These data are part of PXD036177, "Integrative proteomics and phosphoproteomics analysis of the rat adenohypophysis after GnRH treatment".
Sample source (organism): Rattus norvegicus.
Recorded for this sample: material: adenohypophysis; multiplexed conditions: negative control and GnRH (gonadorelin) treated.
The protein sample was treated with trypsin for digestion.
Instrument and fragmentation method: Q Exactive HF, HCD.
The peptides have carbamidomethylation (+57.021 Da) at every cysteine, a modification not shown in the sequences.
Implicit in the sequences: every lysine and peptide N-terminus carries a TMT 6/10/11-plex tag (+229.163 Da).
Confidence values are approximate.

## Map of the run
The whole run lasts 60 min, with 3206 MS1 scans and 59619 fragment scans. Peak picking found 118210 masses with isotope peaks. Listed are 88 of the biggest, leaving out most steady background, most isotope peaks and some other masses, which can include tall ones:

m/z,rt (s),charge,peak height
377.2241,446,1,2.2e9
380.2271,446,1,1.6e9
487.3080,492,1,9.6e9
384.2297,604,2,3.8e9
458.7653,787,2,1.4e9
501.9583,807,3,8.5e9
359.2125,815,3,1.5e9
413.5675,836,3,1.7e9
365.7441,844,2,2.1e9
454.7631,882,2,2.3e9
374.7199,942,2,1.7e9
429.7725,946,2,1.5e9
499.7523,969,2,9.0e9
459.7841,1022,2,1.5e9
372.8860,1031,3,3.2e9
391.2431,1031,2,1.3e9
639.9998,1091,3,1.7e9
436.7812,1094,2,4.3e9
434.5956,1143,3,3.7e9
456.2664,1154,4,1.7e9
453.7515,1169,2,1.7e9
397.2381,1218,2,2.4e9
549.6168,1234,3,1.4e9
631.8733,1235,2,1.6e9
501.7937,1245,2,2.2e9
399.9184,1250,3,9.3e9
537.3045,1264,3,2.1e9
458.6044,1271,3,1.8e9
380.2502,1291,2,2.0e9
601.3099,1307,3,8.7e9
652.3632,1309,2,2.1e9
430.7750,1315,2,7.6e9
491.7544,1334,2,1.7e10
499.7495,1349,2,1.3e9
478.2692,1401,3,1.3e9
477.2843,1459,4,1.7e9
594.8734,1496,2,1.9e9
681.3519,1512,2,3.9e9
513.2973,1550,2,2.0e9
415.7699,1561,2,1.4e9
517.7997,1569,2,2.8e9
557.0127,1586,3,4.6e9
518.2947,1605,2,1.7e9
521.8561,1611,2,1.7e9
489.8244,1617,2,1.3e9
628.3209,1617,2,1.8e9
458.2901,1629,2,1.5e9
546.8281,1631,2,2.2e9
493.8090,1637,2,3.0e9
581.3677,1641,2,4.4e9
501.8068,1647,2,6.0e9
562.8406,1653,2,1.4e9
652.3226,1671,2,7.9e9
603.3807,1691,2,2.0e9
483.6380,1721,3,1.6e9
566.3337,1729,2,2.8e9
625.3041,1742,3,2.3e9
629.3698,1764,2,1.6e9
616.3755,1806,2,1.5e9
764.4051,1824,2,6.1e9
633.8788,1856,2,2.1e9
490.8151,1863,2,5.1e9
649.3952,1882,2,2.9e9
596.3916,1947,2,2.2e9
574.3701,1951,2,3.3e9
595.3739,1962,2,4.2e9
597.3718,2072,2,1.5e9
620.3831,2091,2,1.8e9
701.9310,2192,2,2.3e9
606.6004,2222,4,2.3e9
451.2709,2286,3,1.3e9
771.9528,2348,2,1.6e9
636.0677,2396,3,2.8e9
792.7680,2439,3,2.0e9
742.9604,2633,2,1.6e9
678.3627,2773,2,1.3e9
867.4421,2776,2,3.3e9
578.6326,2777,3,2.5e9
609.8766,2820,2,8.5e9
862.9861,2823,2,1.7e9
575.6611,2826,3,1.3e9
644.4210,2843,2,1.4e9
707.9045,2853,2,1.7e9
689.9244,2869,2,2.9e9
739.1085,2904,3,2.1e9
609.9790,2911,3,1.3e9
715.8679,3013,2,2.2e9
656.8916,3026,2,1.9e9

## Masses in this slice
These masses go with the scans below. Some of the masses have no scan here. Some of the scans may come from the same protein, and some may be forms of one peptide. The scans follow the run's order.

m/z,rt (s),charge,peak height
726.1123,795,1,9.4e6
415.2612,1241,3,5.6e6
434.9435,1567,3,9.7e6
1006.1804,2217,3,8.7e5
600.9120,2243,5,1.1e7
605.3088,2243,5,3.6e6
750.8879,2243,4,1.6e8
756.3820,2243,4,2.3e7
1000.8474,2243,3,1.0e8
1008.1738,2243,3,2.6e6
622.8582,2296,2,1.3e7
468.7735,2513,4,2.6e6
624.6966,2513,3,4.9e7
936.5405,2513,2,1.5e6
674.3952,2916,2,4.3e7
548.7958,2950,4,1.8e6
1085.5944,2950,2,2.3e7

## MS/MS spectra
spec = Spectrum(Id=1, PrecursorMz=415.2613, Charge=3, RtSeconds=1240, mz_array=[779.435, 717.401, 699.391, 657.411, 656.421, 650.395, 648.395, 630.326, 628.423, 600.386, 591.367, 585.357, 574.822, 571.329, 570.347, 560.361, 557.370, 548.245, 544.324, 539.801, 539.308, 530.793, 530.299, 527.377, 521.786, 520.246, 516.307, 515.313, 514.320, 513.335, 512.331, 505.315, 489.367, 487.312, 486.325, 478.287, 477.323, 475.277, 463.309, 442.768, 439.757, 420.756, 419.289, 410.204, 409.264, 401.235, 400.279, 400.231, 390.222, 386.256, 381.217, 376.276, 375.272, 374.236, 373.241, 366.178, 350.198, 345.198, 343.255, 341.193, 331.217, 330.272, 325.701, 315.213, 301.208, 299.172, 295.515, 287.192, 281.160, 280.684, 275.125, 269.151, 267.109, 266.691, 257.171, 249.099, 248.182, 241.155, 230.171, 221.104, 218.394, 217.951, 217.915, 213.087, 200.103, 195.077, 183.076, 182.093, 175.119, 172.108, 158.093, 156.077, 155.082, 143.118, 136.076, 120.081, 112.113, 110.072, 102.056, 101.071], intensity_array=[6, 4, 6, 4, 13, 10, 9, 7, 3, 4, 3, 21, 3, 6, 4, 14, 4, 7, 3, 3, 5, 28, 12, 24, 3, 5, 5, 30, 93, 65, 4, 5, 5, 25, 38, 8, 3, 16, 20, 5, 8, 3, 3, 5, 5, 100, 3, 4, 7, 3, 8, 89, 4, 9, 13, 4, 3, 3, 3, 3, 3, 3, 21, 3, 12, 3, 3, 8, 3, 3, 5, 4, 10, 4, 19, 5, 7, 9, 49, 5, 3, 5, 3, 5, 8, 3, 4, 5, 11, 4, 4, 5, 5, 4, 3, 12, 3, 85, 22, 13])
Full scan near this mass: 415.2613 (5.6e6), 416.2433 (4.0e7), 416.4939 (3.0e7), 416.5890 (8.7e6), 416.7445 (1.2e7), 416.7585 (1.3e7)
Possible peptides: no confident match

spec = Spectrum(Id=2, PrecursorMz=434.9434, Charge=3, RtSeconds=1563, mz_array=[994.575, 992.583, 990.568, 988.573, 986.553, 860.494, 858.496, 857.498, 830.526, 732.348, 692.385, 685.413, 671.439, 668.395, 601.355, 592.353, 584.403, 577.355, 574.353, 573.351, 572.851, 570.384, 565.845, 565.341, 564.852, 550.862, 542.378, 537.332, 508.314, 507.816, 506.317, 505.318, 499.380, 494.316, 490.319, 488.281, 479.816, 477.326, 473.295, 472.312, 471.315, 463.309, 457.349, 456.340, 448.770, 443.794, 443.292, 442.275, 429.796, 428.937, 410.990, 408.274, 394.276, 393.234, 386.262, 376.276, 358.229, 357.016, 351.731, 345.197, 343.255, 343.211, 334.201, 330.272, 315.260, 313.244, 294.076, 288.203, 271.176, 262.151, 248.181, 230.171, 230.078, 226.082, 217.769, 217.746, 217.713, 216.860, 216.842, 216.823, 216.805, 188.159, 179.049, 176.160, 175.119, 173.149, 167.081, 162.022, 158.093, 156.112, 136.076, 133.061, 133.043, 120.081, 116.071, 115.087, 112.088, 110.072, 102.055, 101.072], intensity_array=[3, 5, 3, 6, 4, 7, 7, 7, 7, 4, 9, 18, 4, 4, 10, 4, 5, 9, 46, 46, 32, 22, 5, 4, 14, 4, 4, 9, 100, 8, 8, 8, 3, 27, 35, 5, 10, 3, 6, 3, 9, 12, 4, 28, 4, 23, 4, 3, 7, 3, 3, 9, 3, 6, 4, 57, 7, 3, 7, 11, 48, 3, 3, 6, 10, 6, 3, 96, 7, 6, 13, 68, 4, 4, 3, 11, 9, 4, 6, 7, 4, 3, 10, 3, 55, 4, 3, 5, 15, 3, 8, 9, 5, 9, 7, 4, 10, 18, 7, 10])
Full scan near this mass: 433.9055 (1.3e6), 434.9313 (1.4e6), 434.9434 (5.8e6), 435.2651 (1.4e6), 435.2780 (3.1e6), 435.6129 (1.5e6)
Possible peptides: {"DKLAELR": "98%"}
Protein: Hypoxia up-regulated protein 1 (Hyou1, Q63617) (or a close relative)
Peak assignments: 175.119 is y1+, 288.203 is y2+, 488.281 is y4+, 479.816 is y6++, 345.197 is b1+, 351.731 is b2++, 408.274 is b3++, 443.794 is b4++, 508.314 is b5++, 564.852 is b6++, 158.093 is y1-NH3+, 271.176 is y2-NH3+, 428.937 is parent-H2O+++, 102.055 is imm. E, 112.088 is imm. R-NH3, 230.171 is intact tag

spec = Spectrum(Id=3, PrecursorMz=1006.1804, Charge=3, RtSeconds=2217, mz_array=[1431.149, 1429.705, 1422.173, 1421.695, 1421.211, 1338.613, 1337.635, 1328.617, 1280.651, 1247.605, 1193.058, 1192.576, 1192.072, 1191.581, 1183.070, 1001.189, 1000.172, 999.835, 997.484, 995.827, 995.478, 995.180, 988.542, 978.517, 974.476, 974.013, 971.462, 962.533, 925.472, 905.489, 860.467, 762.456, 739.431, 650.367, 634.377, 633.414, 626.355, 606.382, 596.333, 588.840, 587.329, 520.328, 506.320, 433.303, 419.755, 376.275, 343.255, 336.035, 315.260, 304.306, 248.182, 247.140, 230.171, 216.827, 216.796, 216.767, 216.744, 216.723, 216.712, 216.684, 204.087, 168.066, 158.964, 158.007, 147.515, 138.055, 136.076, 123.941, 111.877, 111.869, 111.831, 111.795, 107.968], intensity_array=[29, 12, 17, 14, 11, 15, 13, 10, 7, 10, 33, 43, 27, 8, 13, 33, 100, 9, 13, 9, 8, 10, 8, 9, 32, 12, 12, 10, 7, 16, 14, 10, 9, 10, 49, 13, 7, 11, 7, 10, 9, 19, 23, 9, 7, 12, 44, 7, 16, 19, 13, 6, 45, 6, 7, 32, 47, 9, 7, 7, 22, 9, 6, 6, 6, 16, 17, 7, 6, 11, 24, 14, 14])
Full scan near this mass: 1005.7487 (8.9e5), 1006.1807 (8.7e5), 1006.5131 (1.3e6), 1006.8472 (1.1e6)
Possible peptides: no confident match

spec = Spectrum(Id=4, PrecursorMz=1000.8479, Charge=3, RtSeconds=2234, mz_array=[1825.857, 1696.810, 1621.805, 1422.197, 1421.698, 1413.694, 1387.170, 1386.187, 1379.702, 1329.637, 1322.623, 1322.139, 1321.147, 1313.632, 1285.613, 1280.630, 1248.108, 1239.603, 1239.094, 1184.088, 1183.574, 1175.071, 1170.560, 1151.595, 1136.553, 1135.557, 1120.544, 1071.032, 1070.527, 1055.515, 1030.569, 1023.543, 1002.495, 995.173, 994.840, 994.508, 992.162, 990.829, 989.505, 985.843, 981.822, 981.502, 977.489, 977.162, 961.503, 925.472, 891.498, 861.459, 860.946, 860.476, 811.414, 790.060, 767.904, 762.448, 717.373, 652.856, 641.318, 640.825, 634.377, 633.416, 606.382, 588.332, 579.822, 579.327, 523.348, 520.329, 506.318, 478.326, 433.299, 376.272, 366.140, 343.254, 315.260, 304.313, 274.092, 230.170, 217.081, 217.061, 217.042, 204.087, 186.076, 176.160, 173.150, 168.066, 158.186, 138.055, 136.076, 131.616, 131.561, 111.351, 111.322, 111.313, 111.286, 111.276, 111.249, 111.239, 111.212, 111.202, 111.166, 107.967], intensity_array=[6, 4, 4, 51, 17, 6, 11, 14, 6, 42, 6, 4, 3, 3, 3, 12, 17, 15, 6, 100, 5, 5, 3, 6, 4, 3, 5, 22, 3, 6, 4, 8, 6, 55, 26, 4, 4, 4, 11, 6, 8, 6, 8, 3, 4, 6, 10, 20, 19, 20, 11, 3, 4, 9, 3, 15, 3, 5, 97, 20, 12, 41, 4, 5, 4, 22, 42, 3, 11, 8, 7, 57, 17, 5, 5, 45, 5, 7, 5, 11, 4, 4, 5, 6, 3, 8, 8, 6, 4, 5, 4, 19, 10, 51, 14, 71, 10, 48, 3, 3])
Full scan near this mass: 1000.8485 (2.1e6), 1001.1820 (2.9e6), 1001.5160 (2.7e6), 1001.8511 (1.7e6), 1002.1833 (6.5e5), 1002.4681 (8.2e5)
Possible peptides: {"LYQPEYQEVSTEEQREEISGK": "99%"}
Protein: Hypoxia up-regulated protein 1 (Hyou1, Q63617)
Peak assignments: 376.272 is y1+, 433.299 is y2+, 520.329 is y3+, 633.416 is y4+, 762.448 is y5+, 891.498 is y6+, 588.332 is y8++, 652.856 is y9++, 717.373 is y10++, 767.904 is y11++, 1621.805 is y12+, 811.414 is y12++, 860.946 is y13++, 925.472 is y14++, 989.505 is y15++, 1071.032 is y16++, 1135.557 is y17++, 1184.088 is y18++, 1248.108 is y19++, 1329.637 is y20++, 343.254 is b1+, 506.318 is b2+, 634.377 is b3+, 860.476 is b5+, 1023.543 is b6+, 1151.595 is b7+, 1280.630 is b8+, 1379.702 is b9+, 1696.810 is b12+, 1825.857 is b13+, 1055.515 is b15++, 1030.569 is y7-NH3+, 579.327 is y8-H2O++, 579.822 is y8-NH3++, 1175.071 is y18-H2O++, 1239.094 is y19-H2O++, 1239.603 is y19-NH3++, 1321.147 is y20-NH3++, 315.260 is a1+, 478.326 is a2+, 606.382 is a3+, 994.840 is parent-H2O+++, 995.173 is parent-NH3+++, 136.076 is imm. Y, 230.170 is intact tag

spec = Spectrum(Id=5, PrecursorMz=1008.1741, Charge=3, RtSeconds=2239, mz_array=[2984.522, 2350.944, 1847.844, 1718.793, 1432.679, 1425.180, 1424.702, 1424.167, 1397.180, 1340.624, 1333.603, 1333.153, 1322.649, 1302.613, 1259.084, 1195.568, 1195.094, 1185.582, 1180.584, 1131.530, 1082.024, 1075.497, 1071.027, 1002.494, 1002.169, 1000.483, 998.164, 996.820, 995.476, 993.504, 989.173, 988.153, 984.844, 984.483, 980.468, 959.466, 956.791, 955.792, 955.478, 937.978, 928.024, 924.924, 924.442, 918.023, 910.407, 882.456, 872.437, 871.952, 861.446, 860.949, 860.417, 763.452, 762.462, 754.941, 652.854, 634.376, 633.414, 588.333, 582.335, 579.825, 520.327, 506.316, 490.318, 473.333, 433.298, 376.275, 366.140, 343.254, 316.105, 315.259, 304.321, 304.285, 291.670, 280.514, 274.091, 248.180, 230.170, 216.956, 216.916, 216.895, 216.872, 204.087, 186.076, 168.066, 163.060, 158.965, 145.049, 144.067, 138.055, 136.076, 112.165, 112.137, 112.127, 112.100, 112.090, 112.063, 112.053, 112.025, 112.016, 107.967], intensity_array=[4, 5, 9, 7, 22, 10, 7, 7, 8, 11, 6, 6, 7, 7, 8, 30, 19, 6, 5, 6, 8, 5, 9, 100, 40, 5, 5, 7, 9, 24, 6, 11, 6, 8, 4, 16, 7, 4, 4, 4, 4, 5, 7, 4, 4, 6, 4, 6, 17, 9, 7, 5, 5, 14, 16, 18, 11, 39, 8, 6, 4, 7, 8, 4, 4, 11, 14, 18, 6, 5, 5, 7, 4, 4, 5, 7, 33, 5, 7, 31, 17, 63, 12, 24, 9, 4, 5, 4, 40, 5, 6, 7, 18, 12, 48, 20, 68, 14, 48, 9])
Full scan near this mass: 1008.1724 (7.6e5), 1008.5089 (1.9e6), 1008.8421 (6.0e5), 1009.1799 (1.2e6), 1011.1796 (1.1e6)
Against scan 4, this peptide measures about 21.98 Da heavier. The peaks in common include scan 4's y1+, y2+, y3+, y4+, y5+, y8++, y9++ and y13++. Moved by the same mass, divided by the ion's charge: scan 4's b8+ to 1302.613, b12+ to 1718.793, b13+ to 1847.844, y15++ to 1000.483, y16++ to 1082.024.
Possible peptides: {"LYQPEYQEVSTEEQREEISGK + a sodium ion in place of a proton (+21.982 Da) (site open)": "90%"}
Protein: Hypoxia up-regulated protein 1 (Hyou1, Q63617)
Peak assignments: 376.275 is y1+, 433.298 is y2+, 520.327 is y3+, 633.414 is y4+, 762.462 is y5+, 588.333 is y8++, 652.854 is y9++, 860.949 is y13++, 1000.483 is y15++, 1082.024 is y16++, 1259.084 is y19++, 1340.624 is y20++, 343.254 is b1+, 506.316 is b2+, 634.376 is b3+, 1302.613 is b8+, 1718.793 is b12+, 1847.844 is b13+, 1195.568 is b17++, 579.825 is y8-NH3++, 315.259 is a1+, 1002.169 is parent-H2O+++, 1002.494 is parent-NH3+++, 136.076 is imm. Y, 230.170 is intact tag, 861.446 is y13++ isotope

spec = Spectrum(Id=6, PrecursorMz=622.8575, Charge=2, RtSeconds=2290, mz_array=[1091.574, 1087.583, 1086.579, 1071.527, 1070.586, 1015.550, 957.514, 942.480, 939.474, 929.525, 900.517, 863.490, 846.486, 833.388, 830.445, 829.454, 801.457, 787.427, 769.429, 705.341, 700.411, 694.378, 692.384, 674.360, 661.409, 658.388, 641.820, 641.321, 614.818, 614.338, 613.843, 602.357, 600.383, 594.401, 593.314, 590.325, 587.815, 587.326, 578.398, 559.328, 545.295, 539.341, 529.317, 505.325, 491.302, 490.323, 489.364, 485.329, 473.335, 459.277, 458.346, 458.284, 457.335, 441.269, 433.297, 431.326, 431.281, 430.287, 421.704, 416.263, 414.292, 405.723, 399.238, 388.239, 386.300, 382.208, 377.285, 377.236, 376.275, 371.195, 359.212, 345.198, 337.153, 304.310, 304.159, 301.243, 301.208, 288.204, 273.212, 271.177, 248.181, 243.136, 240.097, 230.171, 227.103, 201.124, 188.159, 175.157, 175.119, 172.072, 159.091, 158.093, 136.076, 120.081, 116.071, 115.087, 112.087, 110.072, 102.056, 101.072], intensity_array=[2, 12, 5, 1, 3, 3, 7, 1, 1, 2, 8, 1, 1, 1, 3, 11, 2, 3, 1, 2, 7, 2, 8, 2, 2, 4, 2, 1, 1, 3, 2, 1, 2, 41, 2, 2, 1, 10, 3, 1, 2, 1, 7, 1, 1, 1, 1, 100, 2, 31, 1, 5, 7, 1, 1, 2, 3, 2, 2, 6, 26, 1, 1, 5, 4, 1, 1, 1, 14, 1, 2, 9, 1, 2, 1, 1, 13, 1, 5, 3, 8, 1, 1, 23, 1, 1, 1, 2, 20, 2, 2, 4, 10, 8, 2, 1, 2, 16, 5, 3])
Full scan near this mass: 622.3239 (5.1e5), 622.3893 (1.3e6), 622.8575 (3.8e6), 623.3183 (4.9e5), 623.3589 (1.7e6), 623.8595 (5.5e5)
Possible peptides: {"DLELEQLR": "99%"}
Protein: GRIP and coiled-coil domain-containing protein 1 (Gcc1, A6IEA5)
Peak assignments: 175.119 is y1+, 288.204 is y2+, 416.263 is y3+, 658.388 is y5+, 787.427 is y6+, 900.517 is y7+, 345.198 is b1+, 458.284 is b2+, 587.326 is b3+, 700.411 is b4+, 829.454 is b5+, 957.514 is b6+, 1070.586 is b7+, 158.093 is y1-NH3+, 271.177 is y2-NH3+, 399.238 is y3-NH3+, 769.429 is y6-H2O+, 430.287 is a2+, 559.328 is a3+, 801.457 is a5+, 614.338 is parent-NH3++, 371.195 is internal LEQ, 101.072 is imm. Q, 102.056 is imm. E, 112.087 is imm. R-NH3, 230.171 is intact tag

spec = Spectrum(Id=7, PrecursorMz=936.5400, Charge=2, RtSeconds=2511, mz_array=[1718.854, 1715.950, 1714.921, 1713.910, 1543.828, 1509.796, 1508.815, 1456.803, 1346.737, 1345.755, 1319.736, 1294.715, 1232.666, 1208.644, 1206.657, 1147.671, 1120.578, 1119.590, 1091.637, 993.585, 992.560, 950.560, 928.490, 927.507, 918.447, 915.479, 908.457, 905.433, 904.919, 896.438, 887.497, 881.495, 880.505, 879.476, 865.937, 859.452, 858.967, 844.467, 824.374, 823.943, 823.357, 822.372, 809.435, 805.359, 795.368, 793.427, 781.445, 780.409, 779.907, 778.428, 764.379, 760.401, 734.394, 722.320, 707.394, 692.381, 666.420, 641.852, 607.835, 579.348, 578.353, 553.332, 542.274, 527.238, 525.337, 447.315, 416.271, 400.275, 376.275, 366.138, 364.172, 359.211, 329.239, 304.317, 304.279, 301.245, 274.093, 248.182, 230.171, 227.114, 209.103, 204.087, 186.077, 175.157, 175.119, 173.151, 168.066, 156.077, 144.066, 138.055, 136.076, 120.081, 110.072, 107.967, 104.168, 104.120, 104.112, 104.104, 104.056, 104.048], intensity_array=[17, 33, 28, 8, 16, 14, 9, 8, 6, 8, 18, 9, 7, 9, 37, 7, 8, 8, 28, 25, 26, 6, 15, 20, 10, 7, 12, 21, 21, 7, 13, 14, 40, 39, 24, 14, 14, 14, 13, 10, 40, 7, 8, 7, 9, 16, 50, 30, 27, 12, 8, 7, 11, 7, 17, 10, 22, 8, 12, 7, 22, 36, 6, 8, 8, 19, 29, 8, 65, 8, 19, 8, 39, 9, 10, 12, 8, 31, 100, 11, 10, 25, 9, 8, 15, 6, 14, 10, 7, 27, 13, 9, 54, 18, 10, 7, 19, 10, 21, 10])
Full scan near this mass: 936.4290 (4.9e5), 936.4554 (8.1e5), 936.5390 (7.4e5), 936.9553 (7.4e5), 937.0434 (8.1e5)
Possible peptides: {"VSHIDVITAEMAK": "99%"}
Protein: Structural maintenance of chromosomes protein (Smc3, F1LQB2)
Peak assignments: 376.275 is y1+, 447.315 is y2+, 578.353 is y3+, 707.394 is y4+, 778.428 is y5+, 879.476 is y6+, 992.560 is y7+, 1091.637 is y8+, 1206.657 is y9+, 1319.736 is y10+, 1456.803 is y11+, 1543.828 is y12+, 329.239 is b1+, 416.271 is b2+, 553.332 is b3+, 666.420 is b4+, 781.445 is b5+, 880.505 is b6+, 993.585 is b7+, 1294.715 is b10+, 1147.671 is b9-H2O+, 301.245 is a1+, 525.337 is a3+, 110.072 is imm. H, 230.171 is intact tag

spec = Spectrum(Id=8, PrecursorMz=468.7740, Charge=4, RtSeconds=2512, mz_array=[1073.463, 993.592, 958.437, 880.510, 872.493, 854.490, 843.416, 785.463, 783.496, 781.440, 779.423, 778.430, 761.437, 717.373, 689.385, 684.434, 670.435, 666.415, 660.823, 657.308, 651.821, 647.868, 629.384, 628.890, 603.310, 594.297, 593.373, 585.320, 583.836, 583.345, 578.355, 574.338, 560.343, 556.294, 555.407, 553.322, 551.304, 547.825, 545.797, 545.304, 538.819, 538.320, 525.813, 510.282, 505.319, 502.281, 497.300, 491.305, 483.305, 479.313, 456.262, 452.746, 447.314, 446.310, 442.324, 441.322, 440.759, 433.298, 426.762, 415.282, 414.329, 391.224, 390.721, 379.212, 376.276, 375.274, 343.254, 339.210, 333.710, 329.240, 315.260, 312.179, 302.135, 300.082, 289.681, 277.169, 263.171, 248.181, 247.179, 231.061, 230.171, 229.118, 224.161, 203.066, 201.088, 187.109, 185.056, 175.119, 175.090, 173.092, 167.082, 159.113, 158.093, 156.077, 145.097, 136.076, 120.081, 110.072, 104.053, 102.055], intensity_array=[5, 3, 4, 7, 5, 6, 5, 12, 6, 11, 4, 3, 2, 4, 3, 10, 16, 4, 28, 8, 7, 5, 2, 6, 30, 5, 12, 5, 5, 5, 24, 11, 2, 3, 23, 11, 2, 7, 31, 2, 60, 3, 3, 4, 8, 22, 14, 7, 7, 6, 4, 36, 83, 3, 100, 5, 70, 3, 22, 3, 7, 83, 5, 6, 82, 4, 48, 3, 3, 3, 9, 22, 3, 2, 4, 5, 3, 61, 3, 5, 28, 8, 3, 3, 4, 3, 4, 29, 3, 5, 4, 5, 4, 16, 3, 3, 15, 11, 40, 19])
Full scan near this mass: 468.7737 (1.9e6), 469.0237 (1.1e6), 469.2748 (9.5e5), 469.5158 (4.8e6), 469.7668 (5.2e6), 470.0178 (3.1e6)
The same neutral mass as scan 7, in a different charge state and at about the same time. Shared peaks include that scan's b4+, b5+, b6+, b7+, y1+, y2+, y3+ and y5+.
Possible peptides: {"VSHIDVITAEMAK": "99%"}
Protein: Structural maintenance of chromosomes protein (Smc3, F1LQB2)
Peak assignments: 376.276 is y1+, 447.314 is y2+, 224.161 is y2++, 578.355 is y3+, 289.681 is y3++, 778.430 is y5+, 329.240 is b1+, 277.169 is b3++, 666.415 is b4+, 333.710 is b4++, 781.440 is b5+, 391.224 is b5++, 880.510 is b6+, 440.759 is b6++, 993.592 is b7+, 497.300 is b7++, 547.825 is b8++, 583.345 is b9++, 647.868 is b10++, 560.343 is y3-H2O+, 689.385 is y4-H2O+, 538.819 is b8-H2O++, 574.338 is b9-H2O++, 145.097 is internal TA-CO, 173.092 is internal TA, 201.088 is internal AE, 229.118 is internal ID, 302.135 is internal TAE, 102.055 is imm. E, 104.053 is imm. M, 110.072 is imm. H, 230.171 is intact tag

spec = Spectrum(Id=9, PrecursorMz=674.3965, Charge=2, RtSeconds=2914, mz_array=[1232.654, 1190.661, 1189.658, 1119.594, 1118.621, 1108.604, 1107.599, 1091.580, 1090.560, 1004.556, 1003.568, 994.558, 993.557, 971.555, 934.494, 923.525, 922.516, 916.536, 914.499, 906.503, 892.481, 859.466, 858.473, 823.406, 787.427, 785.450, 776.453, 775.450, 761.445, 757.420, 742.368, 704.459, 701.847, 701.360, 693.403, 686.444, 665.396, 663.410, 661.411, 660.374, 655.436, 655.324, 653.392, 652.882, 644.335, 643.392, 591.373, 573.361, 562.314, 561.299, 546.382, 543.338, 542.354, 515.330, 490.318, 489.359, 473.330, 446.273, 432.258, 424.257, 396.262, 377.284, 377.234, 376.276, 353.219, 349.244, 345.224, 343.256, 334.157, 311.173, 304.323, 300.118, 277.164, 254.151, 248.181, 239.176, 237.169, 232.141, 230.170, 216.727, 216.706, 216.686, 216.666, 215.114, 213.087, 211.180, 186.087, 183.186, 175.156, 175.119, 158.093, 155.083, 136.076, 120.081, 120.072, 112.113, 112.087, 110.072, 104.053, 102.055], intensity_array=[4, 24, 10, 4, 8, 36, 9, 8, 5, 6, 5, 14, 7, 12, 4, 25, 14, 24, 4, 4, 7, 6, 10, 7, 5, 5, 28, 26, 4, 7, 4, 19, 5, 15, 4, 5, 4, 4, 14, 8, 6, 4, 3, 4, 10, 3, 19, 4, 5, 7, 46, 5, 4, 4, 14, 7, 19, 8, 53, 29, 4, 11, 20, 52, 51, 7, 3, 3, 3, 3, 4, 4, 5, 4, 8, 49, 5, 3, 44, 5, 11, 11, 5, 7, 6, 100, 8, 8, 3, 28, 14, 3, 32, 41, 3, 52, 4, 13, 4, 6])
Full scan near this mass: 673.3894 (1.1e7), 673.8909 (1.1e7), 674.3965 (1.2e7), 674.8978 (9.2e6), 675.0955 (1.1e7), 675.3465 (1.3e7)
Possible peptides: {"FLTLPDSLGR": "99%"}
Protein: GRIP and coiled-coil domain-containing protein 1 (Gcc1, A6IEA5)
Peak assignments: 175.119 is y1+, 232.141 is y2+, 345.224 is y3+, 432.258 is y4+, 644.335 is y6+, 757.420 is y7+, 858.473 is y8+, 971.555 is y9+, 377.234 is b1+, 490.318 is b2+, 591.373 is b3+, 704.459 is b4+, 916.536 is b6+, 1003.568 is b7+, 158.093 is y1-NH3+, 215.114 is y2-NH3+, 573.361 is b3-H2O+, 686.444 is b4-H2O+, 349.244 is a1+, 665.396 is parent-H2O++, 300.118 is internal PDS, 112.087 is imm. R-NH3, 120.081 is imm. F, 230.170 is intact tag

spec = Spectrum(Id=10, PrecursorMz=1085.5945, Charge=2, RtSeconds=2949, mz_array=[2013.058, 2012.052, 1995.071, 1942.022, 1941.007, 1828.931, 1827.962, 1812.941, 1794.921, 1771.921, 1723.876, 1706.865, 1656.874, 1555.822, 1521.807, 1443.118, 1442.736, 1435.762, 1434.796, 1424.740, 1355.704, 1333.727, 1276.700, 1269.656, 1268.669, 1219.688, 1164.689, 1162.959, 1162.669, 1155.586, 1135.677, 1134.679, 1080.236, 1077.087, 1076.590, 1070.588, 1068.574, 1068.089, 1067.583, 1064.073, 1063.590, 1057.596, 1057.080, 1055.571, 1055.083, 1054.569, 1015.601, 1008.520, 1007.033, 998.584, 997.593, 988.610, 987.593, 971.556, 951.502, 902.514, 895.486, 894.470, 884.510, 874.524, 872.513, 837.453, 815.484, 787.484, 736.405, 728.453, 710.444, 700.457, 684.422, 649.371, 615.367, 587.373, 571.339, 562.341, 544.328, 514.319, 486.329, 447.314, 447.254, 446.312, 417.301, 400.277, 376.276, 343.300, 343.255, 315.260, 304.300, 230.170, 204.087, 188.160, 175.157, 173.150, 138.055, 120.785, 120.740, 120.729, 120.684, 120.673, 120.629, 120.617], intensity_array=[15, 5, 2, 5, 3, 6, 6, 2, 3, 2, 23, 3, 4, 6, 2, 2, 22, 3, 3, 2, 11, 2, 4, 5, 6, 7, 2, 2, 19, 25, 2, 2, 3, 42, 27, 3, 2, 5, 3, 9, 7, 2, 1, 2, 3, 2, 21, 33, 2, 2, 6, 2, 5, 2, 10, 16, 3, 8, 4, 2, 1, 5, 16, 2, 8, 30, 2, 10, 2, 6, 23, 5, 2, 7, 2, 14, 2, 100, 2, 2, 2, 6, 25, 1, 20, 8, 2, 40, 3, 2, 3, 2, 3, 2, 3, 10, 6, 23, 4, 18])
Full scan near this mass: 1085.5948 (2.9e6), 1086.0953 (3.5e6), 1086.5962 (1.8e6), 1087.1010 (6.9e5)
Possible peptides: {"LGNTISSLFGGGTSSDAK": "99%"}
Protein: Hypoxia up-regulated protein 1 (Hyou1, Q63617)
Peak assignments: 376.276 is y1+, 447.314 is y2+, 562.341 is y3+, 649.371 is y4+, 736.405 is y5+, 837.453 is y6+, 894.470 is y7+, 951.502 is y8+, 1008.520 is y9+, 1155.586 is y10+, 1268.669 is y11+, 1355.704 is y12+, 1442.736 is y13+, 1555.822 is y14+, 1656.874 is y15+, 343.255 is b1+, 400.277 is b2+, 514.319 is b3+, 615.367 is b4+, 728.453 is b5+, 815.484 is b6+, 902.514 is b7+, 1015.601 is b8+, 1162.669 is b9+, 1219.688 is b10+, 1276.700 is b11+, 1333.727 is b12+, 1434.796 is b13+, 1521.807 is b14+, 1723.876 is b16+, 1794.921 is b17+, 544.328 is y3-H2O+, 1424.740 is y13-H2O+, 710.444 is b5-H2O+, 884.510 is b7-H2O+, 997.593 is b8-H2O+, 998.584 is b8-NH3+, 1706.865 is b16-NH3+, 315.260 is a1+, 486.329 is a3+, 587.373 is a4+, 700.457 is a5+, 787.484 is a6+, 874.524 is a7+, 1134.679 is a9+, 1076.590 is parent-H2O++, 1077.087 is parent-NH3++, 230.170 is intact tag, 1135.677 is a9+ isotope

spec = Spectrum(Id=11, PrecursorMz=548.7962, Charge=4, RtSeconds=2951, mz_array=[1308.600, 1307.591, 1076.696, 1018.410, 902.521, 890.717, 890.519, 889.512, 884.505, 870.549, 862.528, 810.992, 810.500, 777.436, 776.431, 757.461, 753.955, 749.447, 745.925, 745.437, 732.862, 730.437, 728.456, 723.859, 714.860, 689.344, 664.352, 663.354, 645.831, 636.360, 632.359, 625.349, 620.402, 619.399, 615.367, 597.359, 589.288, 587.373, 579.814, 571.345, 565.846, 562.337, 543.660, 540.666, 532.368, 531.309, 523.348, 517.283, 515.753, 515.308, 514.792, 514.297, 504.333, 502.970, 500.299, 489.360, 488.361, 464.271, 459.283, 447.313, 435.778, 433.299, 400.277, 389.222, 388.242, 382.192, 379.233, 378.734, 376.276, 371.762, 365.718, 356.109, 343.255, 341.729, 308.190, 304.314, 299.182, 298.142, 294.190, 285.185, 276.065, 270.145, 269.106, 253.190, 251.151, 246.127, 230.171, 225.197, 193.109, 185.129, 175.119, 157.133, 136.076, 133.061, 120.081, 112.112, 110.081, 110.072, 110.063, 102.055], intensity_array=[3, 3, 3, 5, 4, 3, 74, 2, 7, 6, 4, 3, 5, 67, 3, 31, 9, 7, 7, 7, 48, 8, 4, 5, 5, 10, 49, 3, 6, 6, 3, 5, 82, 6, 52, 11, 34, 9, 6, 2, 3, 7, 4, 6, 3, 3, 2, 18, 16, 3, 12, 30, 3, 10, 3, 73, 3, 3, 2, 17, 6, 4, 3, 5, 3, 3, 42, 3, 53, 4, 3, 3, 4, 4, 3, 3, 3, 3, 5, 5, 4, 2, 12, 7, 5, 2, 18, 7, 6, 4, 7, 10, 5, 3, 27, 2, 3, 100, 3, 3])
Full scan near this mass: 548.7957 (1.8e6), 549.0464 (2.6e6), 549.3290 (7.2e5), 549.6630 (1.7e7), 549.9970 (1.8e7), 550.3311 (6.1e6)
Compared with scan 10, this peptide measures about 21.98 Da heavier. Recurring here: scan 10's b1+, b2+, b4+, b5+, b7+, y1+ and y2+.
Possible peptides: {"LGNTISSLFGGGTSSDAK, carrying a sodium ion in place of a proton (+21.982 Da) at an undetermined site": "90%"}
Protein: Hypoxia up-regulated protein 1 (Hyou1, Q63617)
Peak assignments: 376.276 is y1+, 447.313 is y2+, 515.753 is y9++, 589.288 is y10++, 645.831 is y11++, 689.344 is y12++, 732.862 is y13++, 343.255 is b1+, 400.277 is b2+, 615.367 is b4+, 728.456 is b5+, 902.521 is b7+, 723.859 is y13-H2O++, 597.359 is b4-H2O+, 884.505 is b7-H2O+, 587.373 is a4+, 120.081 is imm. F, 230.171 is intact tag

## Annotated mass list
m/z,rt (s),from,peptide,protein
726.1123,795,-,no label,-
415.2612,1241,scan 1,no label,-
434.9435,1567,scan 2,DKLAELR,Hyou1 (or a close relative)
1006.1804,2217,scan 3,no label,-
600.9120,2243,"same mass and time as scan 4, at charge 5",LYQPEYQEVSTEEQREEISGK,Hyou1
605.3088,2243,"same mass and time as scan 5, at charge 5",LYQPEYQEVSTEEQREEISGK with a sodium ion in place of a proton (+21.982 Da) (unlocalised),Hyou1
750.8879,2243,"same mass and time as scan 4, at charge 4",LYQPEYQEVSTEEQREEISGK,Hyou1
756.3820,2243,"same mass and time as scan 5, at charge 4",LYQPEYQEVSTEEQREEISGK with a sodium ion in place of a proton (+21.982 Da) (unlocalised),Hyou1
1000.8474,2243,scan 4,LYQPEYQEVSTEEQREEISGK,Hyou1
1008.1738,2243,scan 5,LYQPEYQEVSTEEQREEISGK + a sodium ion in place of a proton (+21.982 Da) (site open),Hyou1
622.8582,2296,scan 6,DLELEQLR,Gcc1
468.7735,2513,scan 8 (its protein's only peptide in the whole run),VSHIDVITAEMAK,Smc3 (rests on one peptide)
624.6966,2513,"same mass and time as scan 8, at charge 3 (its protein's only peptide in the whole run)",VSHIDVITAEMAK,Smc3 (rests on one peptide)
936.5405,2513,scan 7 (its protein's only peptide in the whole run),VSHIDVITAEMAK,Smc3 (rests on one peptide)
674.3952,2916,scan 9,FLTLPDSLGR,Gcc1
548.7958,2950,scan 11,LGNTISSLFGGGTSSDAK with a sodium ion in place of a proton (+21.982 Da) (unlocalised),Hyou1
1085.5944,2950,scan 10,LGNTISSLFGGGTSSDAK,Hyou1

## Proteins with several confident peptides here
- Scans 2, 4, 5, 10 and 11: 3 peptides of Hypoxia up-regulated protein 1 (Hyou1, Q63617). These scans cover residues 577-594, 754-774 and 796-802 of its 999 residues. 1 of the peptides could also come from a close relative.
- Scans 6 and 9: 2 peptides of GRIP and coiled-coil domain-containing protein 1 (Gcc1, A6IEA5). These scans cover residues 600-607 and 733-742 of its 778 residues.